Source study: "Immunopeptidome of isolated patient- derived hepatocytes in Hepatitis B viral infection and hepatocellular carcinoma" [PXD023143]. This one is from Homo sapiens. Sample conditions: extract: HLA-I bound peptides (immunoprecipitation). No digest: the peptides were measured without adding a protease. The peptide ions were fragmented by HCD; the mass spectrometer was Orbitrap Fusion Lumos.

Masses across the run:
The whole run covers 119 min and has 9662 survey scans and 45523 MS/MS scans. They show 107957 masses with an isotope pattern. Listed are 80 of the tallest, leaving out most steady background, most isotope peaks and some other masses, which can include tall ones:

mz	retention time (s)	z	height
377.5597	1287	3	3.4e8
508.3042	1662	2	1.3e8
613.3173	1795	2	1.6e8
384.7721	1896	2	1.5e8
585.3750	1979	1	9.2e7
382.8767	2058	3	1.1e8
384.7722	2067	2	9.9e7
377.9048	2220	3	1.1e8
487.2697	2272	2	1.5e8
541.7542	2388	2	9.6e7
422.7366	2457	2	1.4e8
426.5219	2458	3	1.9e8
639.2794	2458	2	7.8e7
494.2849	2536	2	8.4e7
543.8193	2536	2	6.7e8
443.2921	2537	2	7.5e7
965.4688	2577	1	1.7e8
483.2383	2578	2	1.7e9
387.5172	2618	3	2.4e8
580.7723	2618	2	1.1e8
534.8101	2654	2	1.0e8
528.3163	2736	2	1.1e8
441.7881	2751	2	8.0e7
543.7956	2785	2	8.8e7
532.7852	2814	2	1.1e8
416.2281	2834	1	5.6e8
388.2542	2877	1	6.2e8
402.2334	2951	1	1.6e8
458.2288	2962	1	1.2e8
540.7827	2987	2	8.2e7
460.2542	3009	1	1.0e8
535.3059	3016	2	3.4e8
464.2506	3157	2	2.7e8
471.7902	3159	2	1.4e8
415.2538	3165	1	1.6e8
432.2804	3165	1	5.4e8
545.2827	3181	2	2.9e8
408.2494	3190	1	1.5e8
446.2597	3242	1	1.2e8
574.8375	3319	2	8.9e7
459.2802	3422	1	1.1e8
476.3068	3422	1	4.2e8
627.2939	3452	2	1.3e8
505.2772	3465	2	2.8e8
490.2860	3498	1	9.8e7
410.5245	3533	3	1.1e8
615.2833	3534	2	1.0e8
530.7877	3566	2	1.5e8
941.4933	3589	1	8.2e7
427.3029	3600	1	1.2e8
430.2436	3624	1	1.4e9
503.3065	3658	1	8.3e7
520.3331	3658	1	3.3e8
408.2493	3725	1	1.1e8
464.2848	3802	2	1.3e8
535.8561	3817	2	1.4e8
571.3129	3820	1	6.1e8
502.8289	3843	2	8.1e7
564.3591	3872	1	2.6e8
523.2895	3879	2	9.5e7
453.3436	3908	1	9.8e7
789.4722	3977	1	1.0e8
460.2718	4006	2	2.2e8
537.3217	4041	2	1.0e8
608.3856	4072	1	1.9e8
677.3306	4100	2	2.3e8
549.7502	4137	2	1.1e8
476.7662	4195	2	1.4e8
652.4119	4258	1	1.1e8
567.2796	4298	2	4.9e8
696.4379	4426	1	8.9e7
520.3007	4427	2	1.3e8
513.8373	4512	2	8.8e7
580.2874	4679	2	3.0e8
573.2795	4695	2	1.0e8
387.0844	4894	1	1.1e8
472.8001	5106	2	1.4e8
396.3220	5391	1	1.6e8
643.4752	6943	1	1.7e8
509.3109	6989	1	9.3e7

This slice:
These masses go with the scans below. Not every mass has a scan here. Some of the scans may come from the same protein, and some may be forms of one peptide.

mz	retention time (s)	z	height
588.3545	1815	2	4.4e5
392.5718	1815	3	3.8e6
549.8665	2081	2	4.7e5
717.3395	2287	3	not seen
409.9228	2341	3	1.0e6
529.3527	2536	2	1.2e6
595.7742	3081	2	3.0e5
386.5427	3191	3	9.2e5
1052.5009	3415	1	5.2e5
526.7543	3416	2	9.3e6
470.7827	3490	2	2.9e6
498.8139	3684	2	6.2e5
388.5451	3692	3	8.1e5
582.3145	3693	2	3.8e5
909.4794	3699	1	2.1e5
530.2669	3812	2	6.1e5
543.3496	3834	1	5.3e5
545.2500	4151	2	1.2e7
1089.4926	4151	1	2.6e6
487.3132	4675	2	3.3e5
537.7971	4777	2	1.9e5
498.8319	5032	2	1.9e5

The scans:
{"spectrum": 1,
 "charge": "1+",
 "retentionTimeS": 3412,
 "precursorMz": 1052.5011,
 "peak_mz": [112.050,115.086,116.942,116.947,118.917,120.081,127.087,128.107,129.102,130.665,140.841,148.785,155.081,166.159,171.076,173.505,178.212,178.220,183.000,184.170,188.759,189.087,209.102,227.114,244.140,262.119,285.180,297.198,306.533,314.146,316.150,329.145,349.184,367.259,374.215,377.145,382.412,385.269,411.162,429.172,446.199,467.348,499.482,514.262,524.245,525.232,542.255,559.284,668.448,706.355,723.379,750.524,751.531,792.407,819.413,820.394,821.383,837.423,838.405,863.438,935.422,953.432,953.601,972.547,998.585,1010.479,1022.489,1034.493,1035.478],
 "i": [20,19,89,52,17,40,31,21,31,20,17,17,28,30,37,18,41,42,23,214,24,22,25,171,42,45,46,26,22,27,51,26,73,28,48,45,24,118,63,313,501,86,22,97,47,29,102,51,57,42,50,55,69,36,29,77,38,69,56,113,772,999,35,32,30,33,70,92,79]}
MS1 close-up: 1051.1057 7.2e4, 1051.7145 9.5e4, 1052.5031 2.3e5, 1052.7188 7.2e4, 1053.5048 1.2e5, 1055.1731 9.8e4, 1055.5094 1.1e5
Labelled peaks: 120.08 (imm F); 316.15 (b3); 329.15 (y3-H2O); 377.15 (int(FDN)); 542.26 (b5-NH3); 559.28 (b5); 706.36 (b6); 821.38 (b7); 935.42 (b8); 953.43 (y8); 1034.49 (precursor-H2O); 1035.48 (precursor-NH3)
Candidate: VSERSFDNV, 95%

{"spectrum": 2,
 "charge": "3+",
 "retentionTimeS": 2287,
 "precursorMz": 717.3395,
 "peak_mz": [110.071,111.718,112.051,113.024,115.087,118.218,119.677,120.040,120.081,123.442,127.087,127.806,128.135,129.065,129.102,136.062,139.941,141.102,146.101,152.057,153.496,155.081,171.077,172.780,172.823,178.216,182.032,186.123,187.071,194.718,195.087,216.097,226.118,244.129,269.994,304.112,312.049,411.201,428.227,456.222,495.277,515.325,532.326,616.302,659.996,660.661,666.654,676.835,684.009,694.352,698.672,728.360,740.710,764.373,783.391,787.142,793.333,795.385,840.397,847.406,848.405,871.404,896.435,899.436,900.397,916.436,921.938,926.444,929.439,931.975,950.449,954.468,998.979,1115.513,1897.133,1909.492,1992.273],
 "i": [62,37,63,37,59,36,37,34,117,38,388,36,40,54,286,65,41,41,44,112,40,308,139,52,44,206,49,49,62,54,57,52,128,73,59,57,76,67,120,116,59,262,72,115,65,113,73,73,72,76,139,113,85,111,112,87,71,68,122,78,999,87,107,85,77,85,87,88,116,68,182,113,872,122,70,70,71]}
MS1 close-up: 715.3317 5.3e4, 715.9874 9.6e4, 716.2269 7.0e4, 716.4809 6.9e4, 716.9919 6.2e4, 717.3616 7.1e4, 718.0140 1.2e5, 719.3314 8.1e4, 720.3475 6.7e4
Labelled peaks: -
Candidate: no peptide assigned

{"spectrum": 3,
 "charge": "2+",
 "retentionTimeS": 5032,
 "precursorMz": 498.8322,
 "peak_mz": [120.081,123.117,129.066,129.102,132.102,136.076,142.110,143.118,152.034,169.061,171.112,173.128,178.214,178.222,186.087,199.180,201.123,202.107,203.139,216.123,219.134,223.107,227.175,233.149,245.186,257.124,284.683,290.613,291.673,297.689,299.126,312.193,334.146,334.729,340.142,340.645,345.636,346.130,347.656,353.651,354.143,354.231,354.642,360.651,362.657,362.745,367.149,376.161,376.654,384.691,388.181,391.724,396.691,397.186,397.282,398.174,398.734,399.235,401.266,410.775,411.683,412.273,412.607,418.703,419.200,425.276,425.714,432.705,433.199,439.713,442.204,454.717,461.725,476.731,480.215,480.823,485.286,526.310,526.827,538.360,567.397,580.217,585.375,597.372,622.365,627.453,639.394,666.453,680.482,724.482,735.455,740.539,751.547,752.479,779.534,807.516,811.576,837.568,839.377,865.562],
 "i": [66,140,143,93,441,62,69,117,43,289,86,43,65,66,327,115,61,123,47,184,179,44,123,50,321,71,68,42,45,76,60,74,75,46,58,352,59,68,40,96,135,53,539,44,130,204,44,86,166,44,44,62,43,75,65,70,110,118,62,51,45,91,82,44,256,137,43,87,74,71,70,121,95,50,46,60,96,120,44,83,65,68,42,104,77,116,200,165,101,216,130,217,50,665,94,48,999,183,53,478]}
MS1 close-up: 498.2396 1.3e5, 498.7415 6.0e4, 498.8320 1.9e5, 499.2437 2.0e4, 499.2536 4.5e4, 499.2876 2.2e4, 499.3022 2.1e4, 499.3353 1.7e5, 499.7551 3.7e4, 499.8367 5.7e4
Labelled peaks: 132.10 (y1); 169.06 (b2-NH3); 186.09 (b2); 227.18 (y2-H2O); 245.19 (y2); 257.12 (b3); 526.31 (b5); 622.37 (b6-NH3); 627.45 (y5); 639.39 (b6); 724.48 (a7); 735.46 (b7-NH3); 740.54 (y6); 752.48 (b7); 811.58 (y7); 837.57 (a8); 865.56 (b8)
Candidate: GQAIRLLLI, 99%

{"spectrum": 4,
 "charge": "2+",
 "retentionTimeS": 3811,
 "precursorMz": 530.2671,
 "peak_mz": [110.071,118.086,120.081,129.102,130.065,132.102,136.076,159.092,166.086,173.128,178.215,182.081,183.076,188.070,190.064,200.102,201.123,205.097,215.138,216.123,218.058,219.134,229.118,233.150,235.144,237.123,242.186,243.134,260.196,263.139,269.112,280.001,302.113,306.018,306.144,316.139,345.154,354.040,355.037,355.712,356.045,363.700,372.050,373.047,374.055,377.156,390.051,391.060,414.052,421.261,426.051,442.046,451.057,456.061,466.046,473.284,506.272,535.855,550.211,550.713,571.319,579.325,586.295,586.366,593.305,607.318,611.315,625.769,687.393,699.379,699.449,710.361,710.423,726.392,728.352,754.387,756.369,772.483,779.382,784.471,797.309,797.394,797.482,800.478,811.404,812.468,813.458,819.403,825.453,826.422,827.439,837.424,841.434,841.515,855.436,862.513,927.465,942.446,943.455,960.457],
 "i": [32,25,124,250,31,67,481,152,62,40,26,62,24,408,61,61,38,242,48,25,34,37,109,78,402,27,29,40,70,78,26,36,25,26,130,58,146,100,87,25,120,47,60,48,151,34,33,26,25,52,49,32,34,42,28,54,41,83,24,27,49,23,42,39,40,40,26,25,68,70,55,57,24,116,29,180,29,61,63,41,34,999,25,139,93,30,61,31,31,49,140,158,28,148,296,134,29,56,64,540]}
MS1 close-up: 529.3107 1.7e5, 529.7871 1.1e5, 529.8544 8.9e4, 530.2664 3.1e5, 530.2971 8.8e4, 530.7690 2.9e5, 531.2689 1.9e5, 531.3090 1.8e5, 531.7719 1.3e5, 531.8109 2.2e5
Labelled peaks: 120.08 (imm F); 136.08 (imm Y); 159.09 (imm W); 205.10 (y1); 235.14 (a2); 263.14 (b2); 306.14 (y2); 506.27 (b4); 579.33 (a5); 607.32 (b5); 710.36 (y5); 726.39 (a6); 754.39 (b6); 779.38 (y6-H2O); 797.39 (y6); 827.44 (a7); 837.42 (b7-H2O); 855.44 (b7); 942.45 (y7-H2O); 943.46 (y7-H2O 13C); 960.46 (y7)
Candidate: VYSRTFTW, 99%

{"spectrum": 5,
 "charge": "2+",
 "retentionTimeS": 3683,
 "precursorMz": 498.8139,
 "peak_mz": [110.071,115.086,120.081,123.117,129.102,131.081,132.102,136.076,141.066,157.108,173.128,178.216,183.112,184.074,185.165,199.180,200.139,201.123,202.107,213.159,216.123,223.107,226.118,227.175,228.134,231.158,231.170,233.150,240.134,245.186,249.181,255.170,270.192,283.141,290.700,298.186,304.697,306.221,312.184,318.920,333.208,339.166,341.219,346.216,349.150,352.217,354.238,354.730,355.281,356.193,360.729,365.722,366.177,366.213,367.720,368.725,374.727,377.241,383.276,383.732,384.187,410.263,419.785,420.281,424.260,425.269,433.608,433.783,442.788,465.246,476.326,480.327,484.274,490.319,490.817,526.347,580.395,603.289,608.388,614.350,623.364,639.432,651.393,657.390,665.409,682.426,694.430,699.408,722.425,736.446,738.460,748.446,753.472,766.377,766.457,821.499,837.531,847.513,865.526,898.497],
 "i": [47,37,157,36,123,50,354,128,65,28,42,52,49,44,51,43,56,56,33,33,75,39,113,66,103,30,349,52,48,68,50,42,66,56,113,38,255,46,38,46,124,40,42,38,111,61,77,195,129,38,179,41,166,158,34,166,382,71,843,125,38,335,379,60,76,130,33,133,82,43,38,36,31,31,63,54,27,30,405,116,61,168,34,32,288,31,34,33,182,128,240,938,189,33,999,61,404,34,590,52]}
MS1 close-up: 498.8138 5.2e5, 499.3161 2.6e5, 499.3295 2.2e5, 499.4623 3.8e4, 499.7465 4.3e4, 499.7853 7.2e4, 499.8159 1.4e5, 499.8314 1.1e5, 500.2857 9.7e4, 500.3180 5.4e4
Labelled peaks: 132.10 (y1); 173.13 (int(TV-CO)); 183.11 (int(TV-H2O)); 199.18 (int(LL-CO)); 201.12 (int(TV)); 213.16 (y2-H2O); 226.12 (int(PQ)); 227.18 (int(LL)); 231.17 (y2); 270.19 (b2); 283.14 (int(PQG)); 304.70 (b5++); 333.21 (b6++); 355.28 (a3); 374.73 (b7-H2O++); 383.28 (b3); 383.73 (b7++); 384.19 (int(PQGT)); 424.26 (b8-H2O++); 480.33 (b4); 580.40 (a5); 608.39 (b5); 614.35 (y6); 665.41 (b6); 738.46 (a7); 748.45 (b7-H2O); 766.46 (b7); 837.53 (a8); 847.51 (b8-H2O); 865.53 (b8)
Candidate: RLLPQGTVI, 99%

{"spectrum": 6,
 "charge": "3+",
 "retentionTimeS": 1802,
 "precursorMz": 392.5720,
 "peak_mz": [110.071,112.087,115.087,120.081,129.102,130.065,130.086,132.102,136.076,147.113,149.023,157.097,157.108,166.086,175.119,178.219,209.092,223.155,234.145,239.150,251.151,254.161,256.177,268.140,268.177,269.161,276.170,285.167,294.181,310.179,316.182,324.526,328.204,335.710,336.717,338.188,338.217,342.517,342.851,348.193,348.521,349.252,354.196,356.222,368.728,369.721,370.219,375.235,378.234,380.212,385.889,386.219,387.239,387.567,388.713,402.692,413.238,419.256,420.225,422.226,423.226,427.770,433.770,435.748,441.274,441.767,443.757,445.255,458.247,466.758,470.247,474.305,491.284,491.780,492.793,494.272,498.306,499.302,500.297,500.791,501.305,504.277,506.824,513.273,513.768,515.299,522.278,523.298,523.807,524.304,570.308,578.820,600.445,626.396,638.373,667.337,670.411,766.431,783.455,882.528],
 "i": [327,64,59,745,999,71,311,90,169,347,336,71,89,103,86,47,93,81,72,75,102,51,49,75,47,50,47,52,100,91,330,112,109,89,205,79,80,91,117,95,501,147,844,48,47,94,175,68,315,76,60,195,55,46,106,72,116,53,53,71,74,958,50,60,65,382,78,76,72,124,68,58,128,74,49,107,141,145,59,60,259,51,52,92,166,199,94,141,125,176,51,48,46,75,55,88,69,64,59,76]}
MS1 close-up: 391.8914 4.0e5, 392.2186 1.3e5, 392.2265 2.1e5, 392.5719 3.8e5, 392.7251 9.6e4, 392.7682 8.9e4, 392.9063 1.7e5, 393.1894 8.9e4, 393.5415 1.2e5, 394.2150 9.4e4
Labelled peaks: 112.09 (imm R-NH3); 120.08 (imm F); 129.10 (y1-H2O); 130.09 (y1-NH3); 147.11 (y1); 157.11 (b2++); 276.17 (y2-H2O); 294.18 (y2); 328.20 (b5++); 441.77 (b7++); 499.30 (int(RLQT)); 504.28 (y4-NH3); 515.30 (b8++); 638.37 (b5-NH3); 766.43 (b6-NH3); 783.46 (b6); 882.53 (b7)
Candidate: RRLQTQVFK, 99%

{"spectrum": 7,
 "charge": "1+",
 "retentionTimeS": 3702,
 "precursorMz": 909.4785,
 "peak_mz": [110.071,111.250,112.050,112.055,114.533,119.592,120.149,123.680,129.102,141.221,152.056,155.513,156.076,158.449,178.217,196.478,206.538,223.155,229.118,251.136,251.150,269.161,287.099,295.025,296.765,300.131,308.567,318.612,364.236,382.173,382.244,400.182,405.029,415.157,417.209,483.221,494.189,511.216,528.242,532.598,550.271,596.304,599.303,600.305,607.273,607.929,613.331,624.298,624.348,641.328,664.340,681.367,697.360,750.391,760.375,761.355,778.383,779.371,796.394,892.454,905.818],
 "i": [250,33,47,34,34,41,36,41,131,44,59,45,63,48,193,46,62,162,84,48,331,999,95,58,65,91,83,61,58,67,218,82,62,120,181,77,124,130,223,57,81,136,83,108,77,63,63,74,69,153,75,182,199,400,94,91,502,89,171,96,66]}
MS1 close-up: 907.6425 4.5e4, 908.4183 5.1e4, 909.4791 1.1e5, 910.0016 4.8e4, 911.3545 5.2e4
Labelled peaks: 110.07 (imm H); 229.12 (b2); 251.15 (y2-H2O); 269.16 (y2); 287.10 (int(DGN)); 300.13 (int(GNQ)); 364.24 (y3-H2O); 382.17 (b4-H2O); 382.24 (y3); 400.18 (b4); 415.16 (int(DGNQ)); 511.22 (b5-NH3); 528.24 (b5); 613.33 (a6); 624.30 (b6-NH3); 624.35 (y5); 641.33 (b6); 664.34 (y6-NH3); 681.37 (y6); 750.39 (a7); 760.38 (b7-H2O); 761.36 (b7-NH3); 778.38 (b7); 779.37 (y7-NH3); 796.39 (y7); 892.45 (precursor-NH3)
Candidate: LDGNQLHI, 99%

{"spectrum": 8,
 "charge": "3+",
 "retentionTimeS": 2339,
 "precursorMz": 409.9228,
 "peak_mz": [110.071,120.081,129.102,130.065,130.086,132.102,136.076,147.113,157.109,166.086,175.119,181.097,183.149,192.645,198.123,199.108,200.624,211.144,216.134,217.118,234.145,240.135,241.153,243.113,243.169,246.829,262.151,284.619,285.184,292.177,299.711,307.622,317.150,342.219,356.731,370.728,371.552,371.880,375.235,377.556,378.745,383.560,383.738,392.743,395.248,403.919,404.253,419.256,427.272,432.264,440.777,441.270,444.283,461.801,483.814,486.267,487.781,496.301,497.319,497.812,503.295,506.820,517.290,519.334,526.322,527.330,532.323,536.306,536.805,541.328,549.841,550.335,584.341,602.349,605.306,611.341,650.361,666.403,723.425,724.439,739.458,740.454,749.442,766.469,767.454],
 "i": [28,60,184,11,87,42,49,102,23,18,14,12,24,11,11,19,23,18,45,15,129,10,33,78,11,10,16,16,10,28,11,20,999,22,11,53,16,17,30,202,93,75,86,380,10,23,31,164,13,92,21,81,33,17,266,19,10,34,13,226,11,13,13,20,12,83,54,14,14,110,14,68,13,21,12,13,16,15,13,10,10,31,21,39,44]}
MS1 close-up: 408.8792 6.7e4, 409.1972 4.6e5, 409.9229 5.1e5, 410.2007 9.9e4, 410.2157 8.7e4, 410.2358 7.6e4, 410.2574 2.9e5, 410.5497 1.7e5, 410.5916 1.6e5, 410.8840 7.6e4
Labelled peaks: 129.10 (y1-H2O); 130.09 (y1-NH3); 147.11 (y1); 157.11 (b2++); 200.62 (b3++); 216.13 (y2-H2O); 217.12 (y2-NH3); 234.15 (y2); 342.22 (b6++); 383.74 (b7-H2O++); 392.74 (b7++); 403.92 (precursor-H2O+++); 404.25 (precursor-H2O+++ 13C); 432.26 (b8-H2O++); 441.27 (b8++); 444.28 (y4); 496.30 (b4-NH3); 497.81 (b9++); 532.32 (b10-H2O++); 541.33 (b10++); 584.34 (y6-H2O); 602.35 (y6); 666.40 (b6-NH3); 766.47 (b7-H2O); 767.45 (b7-NH3)
Candidate: RRSILGTPLSK, 99%

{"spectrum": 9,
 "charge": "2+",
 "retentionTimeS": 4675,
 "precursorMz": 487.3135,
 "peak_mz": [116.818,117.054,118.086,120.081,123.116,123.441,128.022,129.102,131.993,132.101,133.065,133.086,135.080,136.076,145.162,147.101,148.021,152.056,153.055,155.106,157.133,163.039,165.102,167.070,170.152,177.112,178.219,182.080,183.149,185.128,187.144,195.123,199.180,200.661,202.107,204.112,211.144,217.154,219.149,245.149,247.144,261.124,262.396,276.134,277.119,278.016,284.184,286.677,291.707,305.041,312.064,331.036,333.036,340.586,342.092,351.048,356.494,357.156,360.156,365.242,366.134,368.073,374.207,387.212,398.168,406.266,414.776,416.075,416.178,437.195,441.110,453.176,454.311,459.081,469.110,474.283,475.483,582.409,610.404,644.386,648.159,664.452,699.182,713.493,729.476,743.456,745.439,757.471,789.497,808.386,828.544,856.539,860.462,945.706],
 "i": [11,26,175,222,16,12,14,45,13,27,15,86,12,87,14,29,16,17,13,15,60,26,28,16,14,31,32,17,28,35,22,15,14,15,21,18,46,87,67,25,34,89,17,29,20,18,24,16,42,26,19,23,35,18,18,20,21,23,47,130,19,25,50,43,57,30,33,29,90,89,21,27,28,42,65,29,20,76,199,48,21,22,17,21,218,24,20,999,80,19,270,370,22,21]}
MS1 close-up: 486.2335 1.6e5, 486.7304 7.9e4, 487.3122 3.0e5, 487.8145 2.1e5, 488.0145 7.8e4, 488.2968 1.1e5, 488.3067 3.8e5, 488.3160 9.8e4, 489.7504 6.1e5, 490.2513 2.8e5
Labelled peaks: 118.09 (y1); 120.08 (imm F); 157.13 (a2); 185.13 (b2); 217.15 (y2); 219.15 (b4-NH3++); 247.14 (int(VF)); 454.31 (b4); 582.41 (a6); 610.40 (b6); 729.48 (a7); 757.47 (b7); 789.50 (y7); 828.54 (a8); 856.54 (b8)
Candidate: ALLRGVFVV, 99%

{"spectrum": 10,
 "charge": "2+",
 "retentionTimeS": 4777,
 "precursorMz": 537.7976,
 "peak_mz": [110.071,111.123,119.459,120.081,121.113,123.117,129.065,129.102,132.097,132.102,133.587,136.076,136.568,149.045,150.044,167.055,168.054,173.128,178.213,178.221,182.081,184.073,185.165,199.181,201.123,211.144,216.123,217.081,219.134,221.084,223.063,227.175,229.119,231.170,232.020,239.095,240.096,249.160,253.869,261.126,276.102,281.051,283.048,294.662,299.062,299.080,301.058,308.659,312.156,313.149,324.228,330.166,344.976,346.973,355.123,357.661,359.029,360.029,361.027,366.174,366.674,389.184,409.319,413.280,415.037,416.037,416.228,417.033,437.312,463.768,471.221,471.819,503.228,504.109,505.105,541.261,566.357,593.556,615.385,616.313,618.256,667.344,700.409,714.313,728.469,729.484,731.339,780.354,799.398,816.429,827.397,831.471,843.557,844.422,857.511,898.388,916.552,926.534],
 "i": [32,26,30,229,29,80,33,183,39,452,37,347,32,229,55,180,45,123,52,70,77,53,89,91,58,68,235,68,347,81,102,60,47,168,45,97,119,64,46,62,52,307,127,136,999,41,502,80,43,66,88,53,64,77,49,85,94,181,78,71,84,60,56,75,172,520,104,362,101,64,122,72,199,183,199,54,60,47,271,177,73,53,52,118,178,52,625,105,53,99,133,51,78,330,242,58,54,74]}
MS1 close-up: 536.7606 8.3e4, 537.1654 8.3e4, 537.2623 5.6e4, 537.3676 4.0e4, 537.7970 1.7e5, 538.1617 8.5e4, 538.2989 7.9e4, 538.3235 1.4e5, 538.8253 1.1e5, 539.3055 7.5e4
Labelled peaks: 132.10 (y1); 231.17 (y2); 261.13 (b2); 389.18 (b3); 503.23 (b4); 616.31 (b5); 667.34 (b6-CH4SO); 714.31 (b6-NH3); 731.34 (b6); 816.43 (a7); 827.40 (b7-NH3); 844.42 (b7)
Candidate: IM[Oxidation]QNIDLVI, 99%

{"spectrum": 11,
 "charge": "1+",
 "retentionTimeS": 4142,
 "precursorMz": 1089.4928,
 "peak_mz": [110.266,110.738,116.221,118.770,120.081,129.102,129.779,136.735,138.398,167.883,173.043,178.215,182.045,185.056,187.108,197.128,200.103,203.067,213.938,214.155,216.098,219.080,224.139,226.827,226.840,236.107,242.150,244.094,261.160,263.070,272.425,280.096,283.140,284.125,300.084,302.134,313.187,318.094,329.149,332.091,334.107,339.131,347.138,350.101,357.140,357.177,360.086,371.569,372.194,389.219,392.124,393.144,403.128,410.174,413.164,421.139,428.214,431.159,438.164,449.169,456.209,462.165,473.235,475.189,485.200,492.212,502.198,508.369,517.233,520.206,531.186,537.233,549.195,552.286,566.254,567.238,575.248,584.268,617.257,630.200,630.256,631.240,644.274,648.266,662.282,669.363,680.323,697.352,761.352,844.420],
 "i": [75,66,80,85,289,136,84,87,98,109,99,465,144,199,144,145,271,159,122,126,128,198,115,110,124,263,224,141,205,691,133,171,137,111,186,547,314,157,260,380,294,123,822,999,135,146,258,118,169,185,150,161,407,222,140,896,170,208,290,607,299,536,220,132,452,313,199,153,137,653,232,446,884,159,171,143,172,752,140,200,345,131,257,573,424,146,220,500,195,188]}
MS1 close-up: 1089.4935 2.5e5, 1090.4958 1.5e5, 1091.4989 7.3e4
Labelled peaks: 120.08 (imm F); 187.11 (b2); 302.13 (b3); 329.15 (y2); 431.16 (b4-H2O); 449.17 (b4); 456.21 (b5-CH4SO); 492.21 (a5); 502.20 (b5-H2O); 520.21 (b5); 584.27 (b6-CH4SO); 630.26 (b6-H2O); 631.24 (b6-NH3); 648.27 (b6); 697.35 (b7-CH4SO); 761.35 (b7); 844.42 (b8-CH4SO)
Candidate: VSDM[Oxidation]AQLFY, 99%

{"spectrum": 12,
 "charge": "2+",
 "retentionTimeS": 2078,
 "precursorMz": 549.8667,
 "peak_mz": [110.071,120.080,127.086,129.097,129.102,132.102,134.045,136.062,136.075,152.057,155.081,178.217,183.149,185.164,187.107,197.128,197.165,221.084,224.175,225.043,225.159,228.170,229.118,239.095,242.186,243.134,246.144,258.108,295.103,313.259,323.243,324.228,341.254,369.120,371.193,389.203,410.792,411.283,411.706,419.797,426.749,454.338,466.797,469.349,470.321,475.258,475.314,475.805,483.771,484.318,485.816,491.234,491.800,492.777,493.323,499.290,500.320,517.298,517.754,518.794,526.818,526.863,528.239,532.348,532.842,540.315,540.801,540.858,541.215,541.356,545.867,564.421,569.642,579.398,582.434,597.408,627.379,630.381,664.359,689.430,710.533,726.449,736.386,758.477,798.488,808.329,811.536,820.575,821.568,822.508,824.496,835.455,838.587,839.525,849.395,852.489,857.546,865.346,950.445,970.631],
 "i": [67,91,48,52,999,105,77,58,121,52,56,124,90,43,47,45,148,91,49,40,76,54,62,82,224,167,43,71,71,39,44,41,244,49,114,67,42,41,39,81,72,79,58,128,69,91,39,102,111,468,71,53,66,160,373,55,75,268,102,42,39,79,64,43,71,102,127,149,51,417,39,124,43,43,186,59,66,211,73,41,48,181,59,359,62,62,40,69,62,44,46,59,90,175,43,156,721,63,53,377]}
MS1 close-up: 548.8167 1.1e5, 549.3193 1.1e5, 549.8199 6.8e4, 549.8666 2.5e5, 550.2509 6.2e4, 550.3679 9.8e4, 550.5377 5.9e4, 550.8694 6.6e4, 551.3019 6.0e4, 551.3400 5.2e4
Labelled peaks: 132.10 (y1); 224.18 (b2-H2O); 225.16 (b2-NH3); 228.17 (int(VK)); 242.19 (b2); 243.13 (y2-H2O); 258.11 (int(QE)); 313.26 (a3); 323.24 (b3-H2O); 324.23 (b3-NH3); 341.25 (b3); 371.19 (y3-H2O); 389.20 (y3); 410.79 (b7-H2O++); 411.28 (b7-NH3++); 419.80 (b7++); 454.34 (int(LVKI)); 469.35 (b4); 475.31 (b8-H2O++); 475.81 (b8-NH3++); 484.32 (b8++); 485.82 (y8++); 499.29 (y4-H2O); 517.30 (y4); 540.86 (precursor-H2O++); 541.36 (precursor-NH3++); 564.42 (b5-H2O); 582.43 (b5); 630.38 (y5); 710.53 (b6); 758.48 (y6); 820.58 (b7-H2O); 821.57 (b7-NH3); 838.59 (b7); 857.55 (y7); 970.63 (y8)
Candidate: KLVKIKQEI, 99%

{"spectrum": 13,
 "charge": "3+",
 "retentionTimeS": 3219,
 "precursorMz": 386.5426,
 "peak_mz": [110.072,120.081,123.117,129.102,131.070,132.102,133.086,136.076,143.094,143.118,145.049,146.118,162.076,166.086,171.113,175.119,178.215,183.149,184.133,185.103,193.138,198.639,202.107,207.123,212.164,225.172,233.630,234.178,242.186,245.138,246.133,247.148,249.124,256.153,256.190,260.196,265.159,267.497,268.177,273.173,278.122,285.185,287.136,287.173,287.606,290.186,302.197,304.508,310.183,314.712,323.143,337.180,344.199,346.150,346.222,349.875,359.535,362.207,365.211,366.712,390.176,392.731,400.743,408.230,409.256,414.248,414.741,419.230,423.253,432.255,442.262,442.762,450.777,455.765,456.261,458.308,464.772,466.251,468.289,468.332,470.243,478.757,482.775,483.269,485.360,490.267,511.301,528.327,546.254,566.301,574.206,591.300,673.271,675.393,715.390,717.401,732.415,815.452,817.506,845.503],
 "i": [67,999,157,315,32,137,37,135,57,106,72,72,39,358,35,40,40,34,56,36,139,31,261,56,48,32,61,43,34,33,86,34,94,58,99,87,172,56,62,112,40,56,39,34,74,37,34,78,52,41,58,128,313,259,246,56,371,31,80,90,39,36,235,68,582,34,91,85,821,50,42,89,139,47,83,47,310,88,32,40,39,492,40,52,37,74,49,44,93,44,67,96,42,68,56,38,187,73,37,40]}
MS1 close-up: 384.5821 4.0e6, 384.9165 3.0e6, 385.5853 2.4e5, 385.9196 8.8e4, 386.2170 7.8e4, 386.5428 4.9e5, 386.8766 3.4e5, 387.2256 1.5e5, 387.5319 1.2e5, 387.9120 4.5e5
Labelled peaks: 120.08 (imm F); 166.09 (y1); 198.64 (b3-NH3++); 249.12 (y2-CH4SO); 256.15 (b4-NH3++); 268.18 (b2-NH3); 362.21 (y3-CH4SO); 365.21 (precursor-CH4SO+++); 366.71 (b6++); 414.25 (b7-H2O++); 414.74 (b7-NH3++); 419.23 (y4-CH4SO); 423.25 (b7++); 511.30 (b4-NH3); 528.33 (b4); 566.30 (y5-CH4SO); 675.39 (b5); 715.39 (b6-NH3); 732.42 (b6); 817.51 (a7); 845.50 (b7)
Candidate: KRKDFGIM[Oxidation]F, 99%

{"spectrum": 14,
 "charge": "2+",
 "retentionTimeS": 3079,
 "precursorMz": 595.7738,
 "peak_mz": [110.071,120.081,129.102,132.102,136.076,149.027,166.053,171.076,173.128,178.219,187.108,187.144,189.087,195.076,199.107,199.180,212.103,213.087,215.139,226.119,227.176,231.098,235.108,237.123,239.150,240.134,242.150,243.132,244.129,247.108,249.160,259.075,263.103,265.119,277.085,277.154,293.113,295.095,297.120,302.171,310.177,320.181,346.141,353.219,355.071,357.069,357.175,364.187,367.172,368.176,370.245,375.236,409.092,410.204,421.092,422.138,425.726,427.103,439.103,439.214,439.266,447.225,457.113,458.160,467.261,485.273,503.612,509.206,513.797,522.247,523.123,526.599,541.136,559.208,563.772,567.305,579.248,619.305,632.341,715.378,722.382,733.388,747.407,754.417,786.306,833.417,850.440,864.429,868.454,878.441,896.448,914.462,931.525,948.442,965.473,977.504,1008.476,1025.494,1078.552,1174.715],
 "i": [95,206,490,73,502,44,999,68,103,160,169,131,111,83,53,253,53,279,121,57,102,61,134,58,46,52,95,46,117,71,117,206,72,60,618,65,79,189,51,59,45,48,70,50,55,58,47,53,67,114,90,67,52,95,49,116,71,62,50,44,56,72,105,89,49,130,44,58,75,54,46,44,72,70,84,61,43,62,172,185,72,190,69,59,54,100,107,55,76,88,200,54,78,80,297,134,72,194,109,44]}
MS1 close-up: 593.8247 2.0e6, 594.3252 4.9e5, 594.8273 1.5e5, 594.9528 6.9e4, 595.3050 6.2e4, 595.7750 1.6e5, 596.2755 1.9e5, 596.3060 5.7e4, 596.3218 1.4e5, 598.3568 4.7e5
Labelled peaks: 120.08 (imm F); 136.08 (imm Y); 166.05 (y1); 231.10 (y2-CH4SO); 239.15 (b2-H2O); 240.13 (b2-NH3); 277.09 (y2-H2O); 295.10 (y2); 353.22 (b3-NH3); 357.18 (int(QLD)); 370.25 (b3); 458.16 (y3); 467.26 (b4-H2O); 485.27 (b4); 559.21 (y4); 563.77 (precursor-CH4SO++); 632.34 (b5); 715.38 (b6-H2O); 733.39 (b6); 868.45 (a7); 878.44 (b7-H2O); 896.45 (b7); 1008.48 (b8-NH3); 1025.49 (b8)
Candidate: KQLDFTYEM[Oxidation], 99%

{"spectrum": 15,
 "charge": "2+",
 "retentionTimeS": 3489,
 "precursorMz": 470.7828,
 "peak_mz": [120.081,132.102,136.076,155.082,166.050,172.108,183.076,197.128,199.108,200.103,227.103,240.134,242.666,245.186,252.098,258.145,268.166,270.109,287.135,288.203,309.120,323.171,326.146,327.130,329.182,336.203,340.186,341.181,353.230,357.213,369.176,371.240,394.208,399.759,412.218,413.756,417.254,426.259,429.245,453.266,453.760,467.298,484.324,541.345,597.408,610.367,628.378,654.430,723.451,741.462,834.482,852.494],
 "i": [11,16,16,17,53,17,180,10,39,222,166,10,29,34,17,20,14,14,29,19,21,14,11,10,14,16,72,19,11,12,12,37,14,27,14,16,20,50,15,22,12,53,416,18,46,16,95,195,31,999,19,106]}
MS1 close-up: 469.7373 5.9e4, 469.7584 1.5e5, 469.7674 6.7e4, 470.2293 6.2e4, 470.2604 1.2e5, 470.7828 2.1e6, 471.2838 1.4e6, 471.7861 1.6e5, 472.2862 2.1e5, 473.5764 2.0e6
Labelled peaks: 132.10 (y1); 172.11 (a2); 183.08 (b2-NH3); 197.13 (int(PV)); 200.10 (b2); 240.13 (int(SGL-H2O)); 242.67 (y4++); 258.15 (int(SGL)); 268.17 (int(GLP)); 270.11 (b3-NH3); 287.14 (b3); 288.20 (y2); 326.15 (b4-H2O); 327.13 (b4-NH3); 353.23 (int(PVR)); 426.26 (y8-H2O++); 467.30 (y4-NH3); 484.32 (y4); 597.41 (y5); 654.43 (y6); 723.45 (y7-H2O); 741.46 (y7); 852.49 (y8-NH3)
Candidate: AQSGLPVRI, 99%

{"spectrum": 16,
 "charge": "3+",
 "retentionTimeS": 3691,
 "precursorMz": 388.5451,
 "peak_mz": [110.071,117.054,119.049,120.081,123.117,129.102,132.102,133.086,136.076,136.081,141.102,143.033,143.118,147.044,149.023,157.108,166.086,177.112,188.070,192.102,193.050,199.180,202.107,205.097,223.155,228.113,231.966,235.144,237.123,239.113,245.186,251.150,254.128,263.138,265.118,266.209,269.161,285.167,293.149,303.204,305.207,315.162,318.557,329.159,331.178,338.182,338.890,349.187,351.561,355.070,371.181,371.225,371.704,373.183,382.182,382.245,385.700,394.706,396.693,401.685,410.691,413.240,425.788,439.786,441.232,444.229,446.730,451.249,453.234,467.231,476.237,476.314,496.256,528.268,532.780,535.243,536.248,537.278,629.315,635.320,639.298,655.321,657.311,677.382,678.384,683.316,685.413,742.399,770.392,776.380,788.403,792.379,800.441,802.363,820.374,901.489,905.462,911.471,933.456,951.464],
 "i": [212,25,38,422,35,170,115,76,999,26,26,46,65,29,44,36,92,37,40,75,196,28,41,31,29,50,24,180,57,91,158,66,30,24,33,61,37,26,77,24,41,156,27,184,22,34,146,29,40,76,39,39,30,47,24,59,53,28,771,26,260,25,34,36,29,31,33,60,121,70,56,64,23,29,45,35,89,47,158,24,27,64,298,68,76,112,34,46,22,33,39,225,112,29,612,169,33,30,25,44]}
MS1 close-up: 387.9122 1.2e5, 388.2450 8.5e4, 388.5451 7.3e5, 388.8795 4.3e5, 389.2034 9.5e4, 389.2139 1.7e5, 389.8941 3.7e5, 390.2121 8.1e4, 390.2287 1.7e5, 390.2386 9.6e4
Labelled peaks: 110.07 (imm H); 120.08 (imm F); 132.10 (y1); 136.08 (imm Y); 235.14 (a2); 245.19 (y2); 263.14 (b2); 373.18 (int(TDR)); 382.25 (y3); 441.23 (int(RFH)); 451.25 (y7++); 532.78 (y8++); 536.25 (int(YTDR)); 635.32 (b5); 685.41 (y5); 800.44 (y6); 901.49 (y7)
Candidate: VYTDRFHLI, 99%

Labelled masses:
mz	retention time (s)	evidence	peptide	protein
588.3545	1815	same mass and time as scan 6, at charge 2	RRLQTQVFK	RPS9
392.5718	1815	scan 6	RRLQTQVFK	RPS9
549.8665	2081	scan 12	KLVKIKQEI	CSDE1
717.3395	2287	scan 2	unknown	-
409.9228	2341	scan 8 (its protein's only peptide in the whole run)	RRSILGTPLSK	MTMR10 (rests on one peptide)
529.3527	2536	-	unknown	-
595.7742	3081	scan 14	KQLDFTYEM[Oxidation]	WDR81
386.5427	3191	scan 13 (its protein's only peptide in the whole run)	KRKDFGIM[Oxidation]F	CERS6 (rests on one peptide)
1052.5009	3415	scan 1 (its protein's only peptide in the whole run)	VSERSFDNV	CRYBA1 (rests on one peptide)
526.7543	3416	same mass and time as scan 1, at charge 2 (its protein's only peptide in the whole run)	VSERSFDNV	CRYBA1 (rests on one peptide)
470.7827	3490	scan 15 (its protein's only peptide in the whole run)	AQSGLPVRI	REPS2 (rests on one peptide)
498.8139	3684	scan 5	RLLPQGTVI	CSDE1
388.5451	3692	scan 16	VYTDRFHLI	HEATR5A
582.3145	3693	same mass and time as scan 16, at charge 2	VYTDRFHLI	HEATR5A
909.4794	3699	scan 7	LDGNQLHI	CSDE1
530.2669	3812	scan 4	VYSRTFTW	MYO1C
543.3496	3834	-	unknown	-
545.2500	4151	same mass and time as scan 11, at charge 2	VSDM[Oxidation]AQLFY	CYP27A1
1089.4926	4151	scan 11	VSDM[Oxidation]AQLFY	CYP27A1
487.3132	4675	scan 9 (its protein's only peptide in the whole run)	ALLRGVFVV	ACAA2 (rests on one peptide)
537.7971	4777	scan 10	IM[Oxidation]QNIDLVI	DYM
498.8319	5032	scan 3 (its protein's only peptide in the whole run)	GQAIRLLLI	MYO15B (rests on one peptide)

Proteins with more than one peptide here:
- Scans 5, 7 and 12: 3 peptides of Cold shock domain-containing protein E1 (CSDE1, O75534). These scans cover residues 86-94, 246-254 and 380-387 of its 798 residues.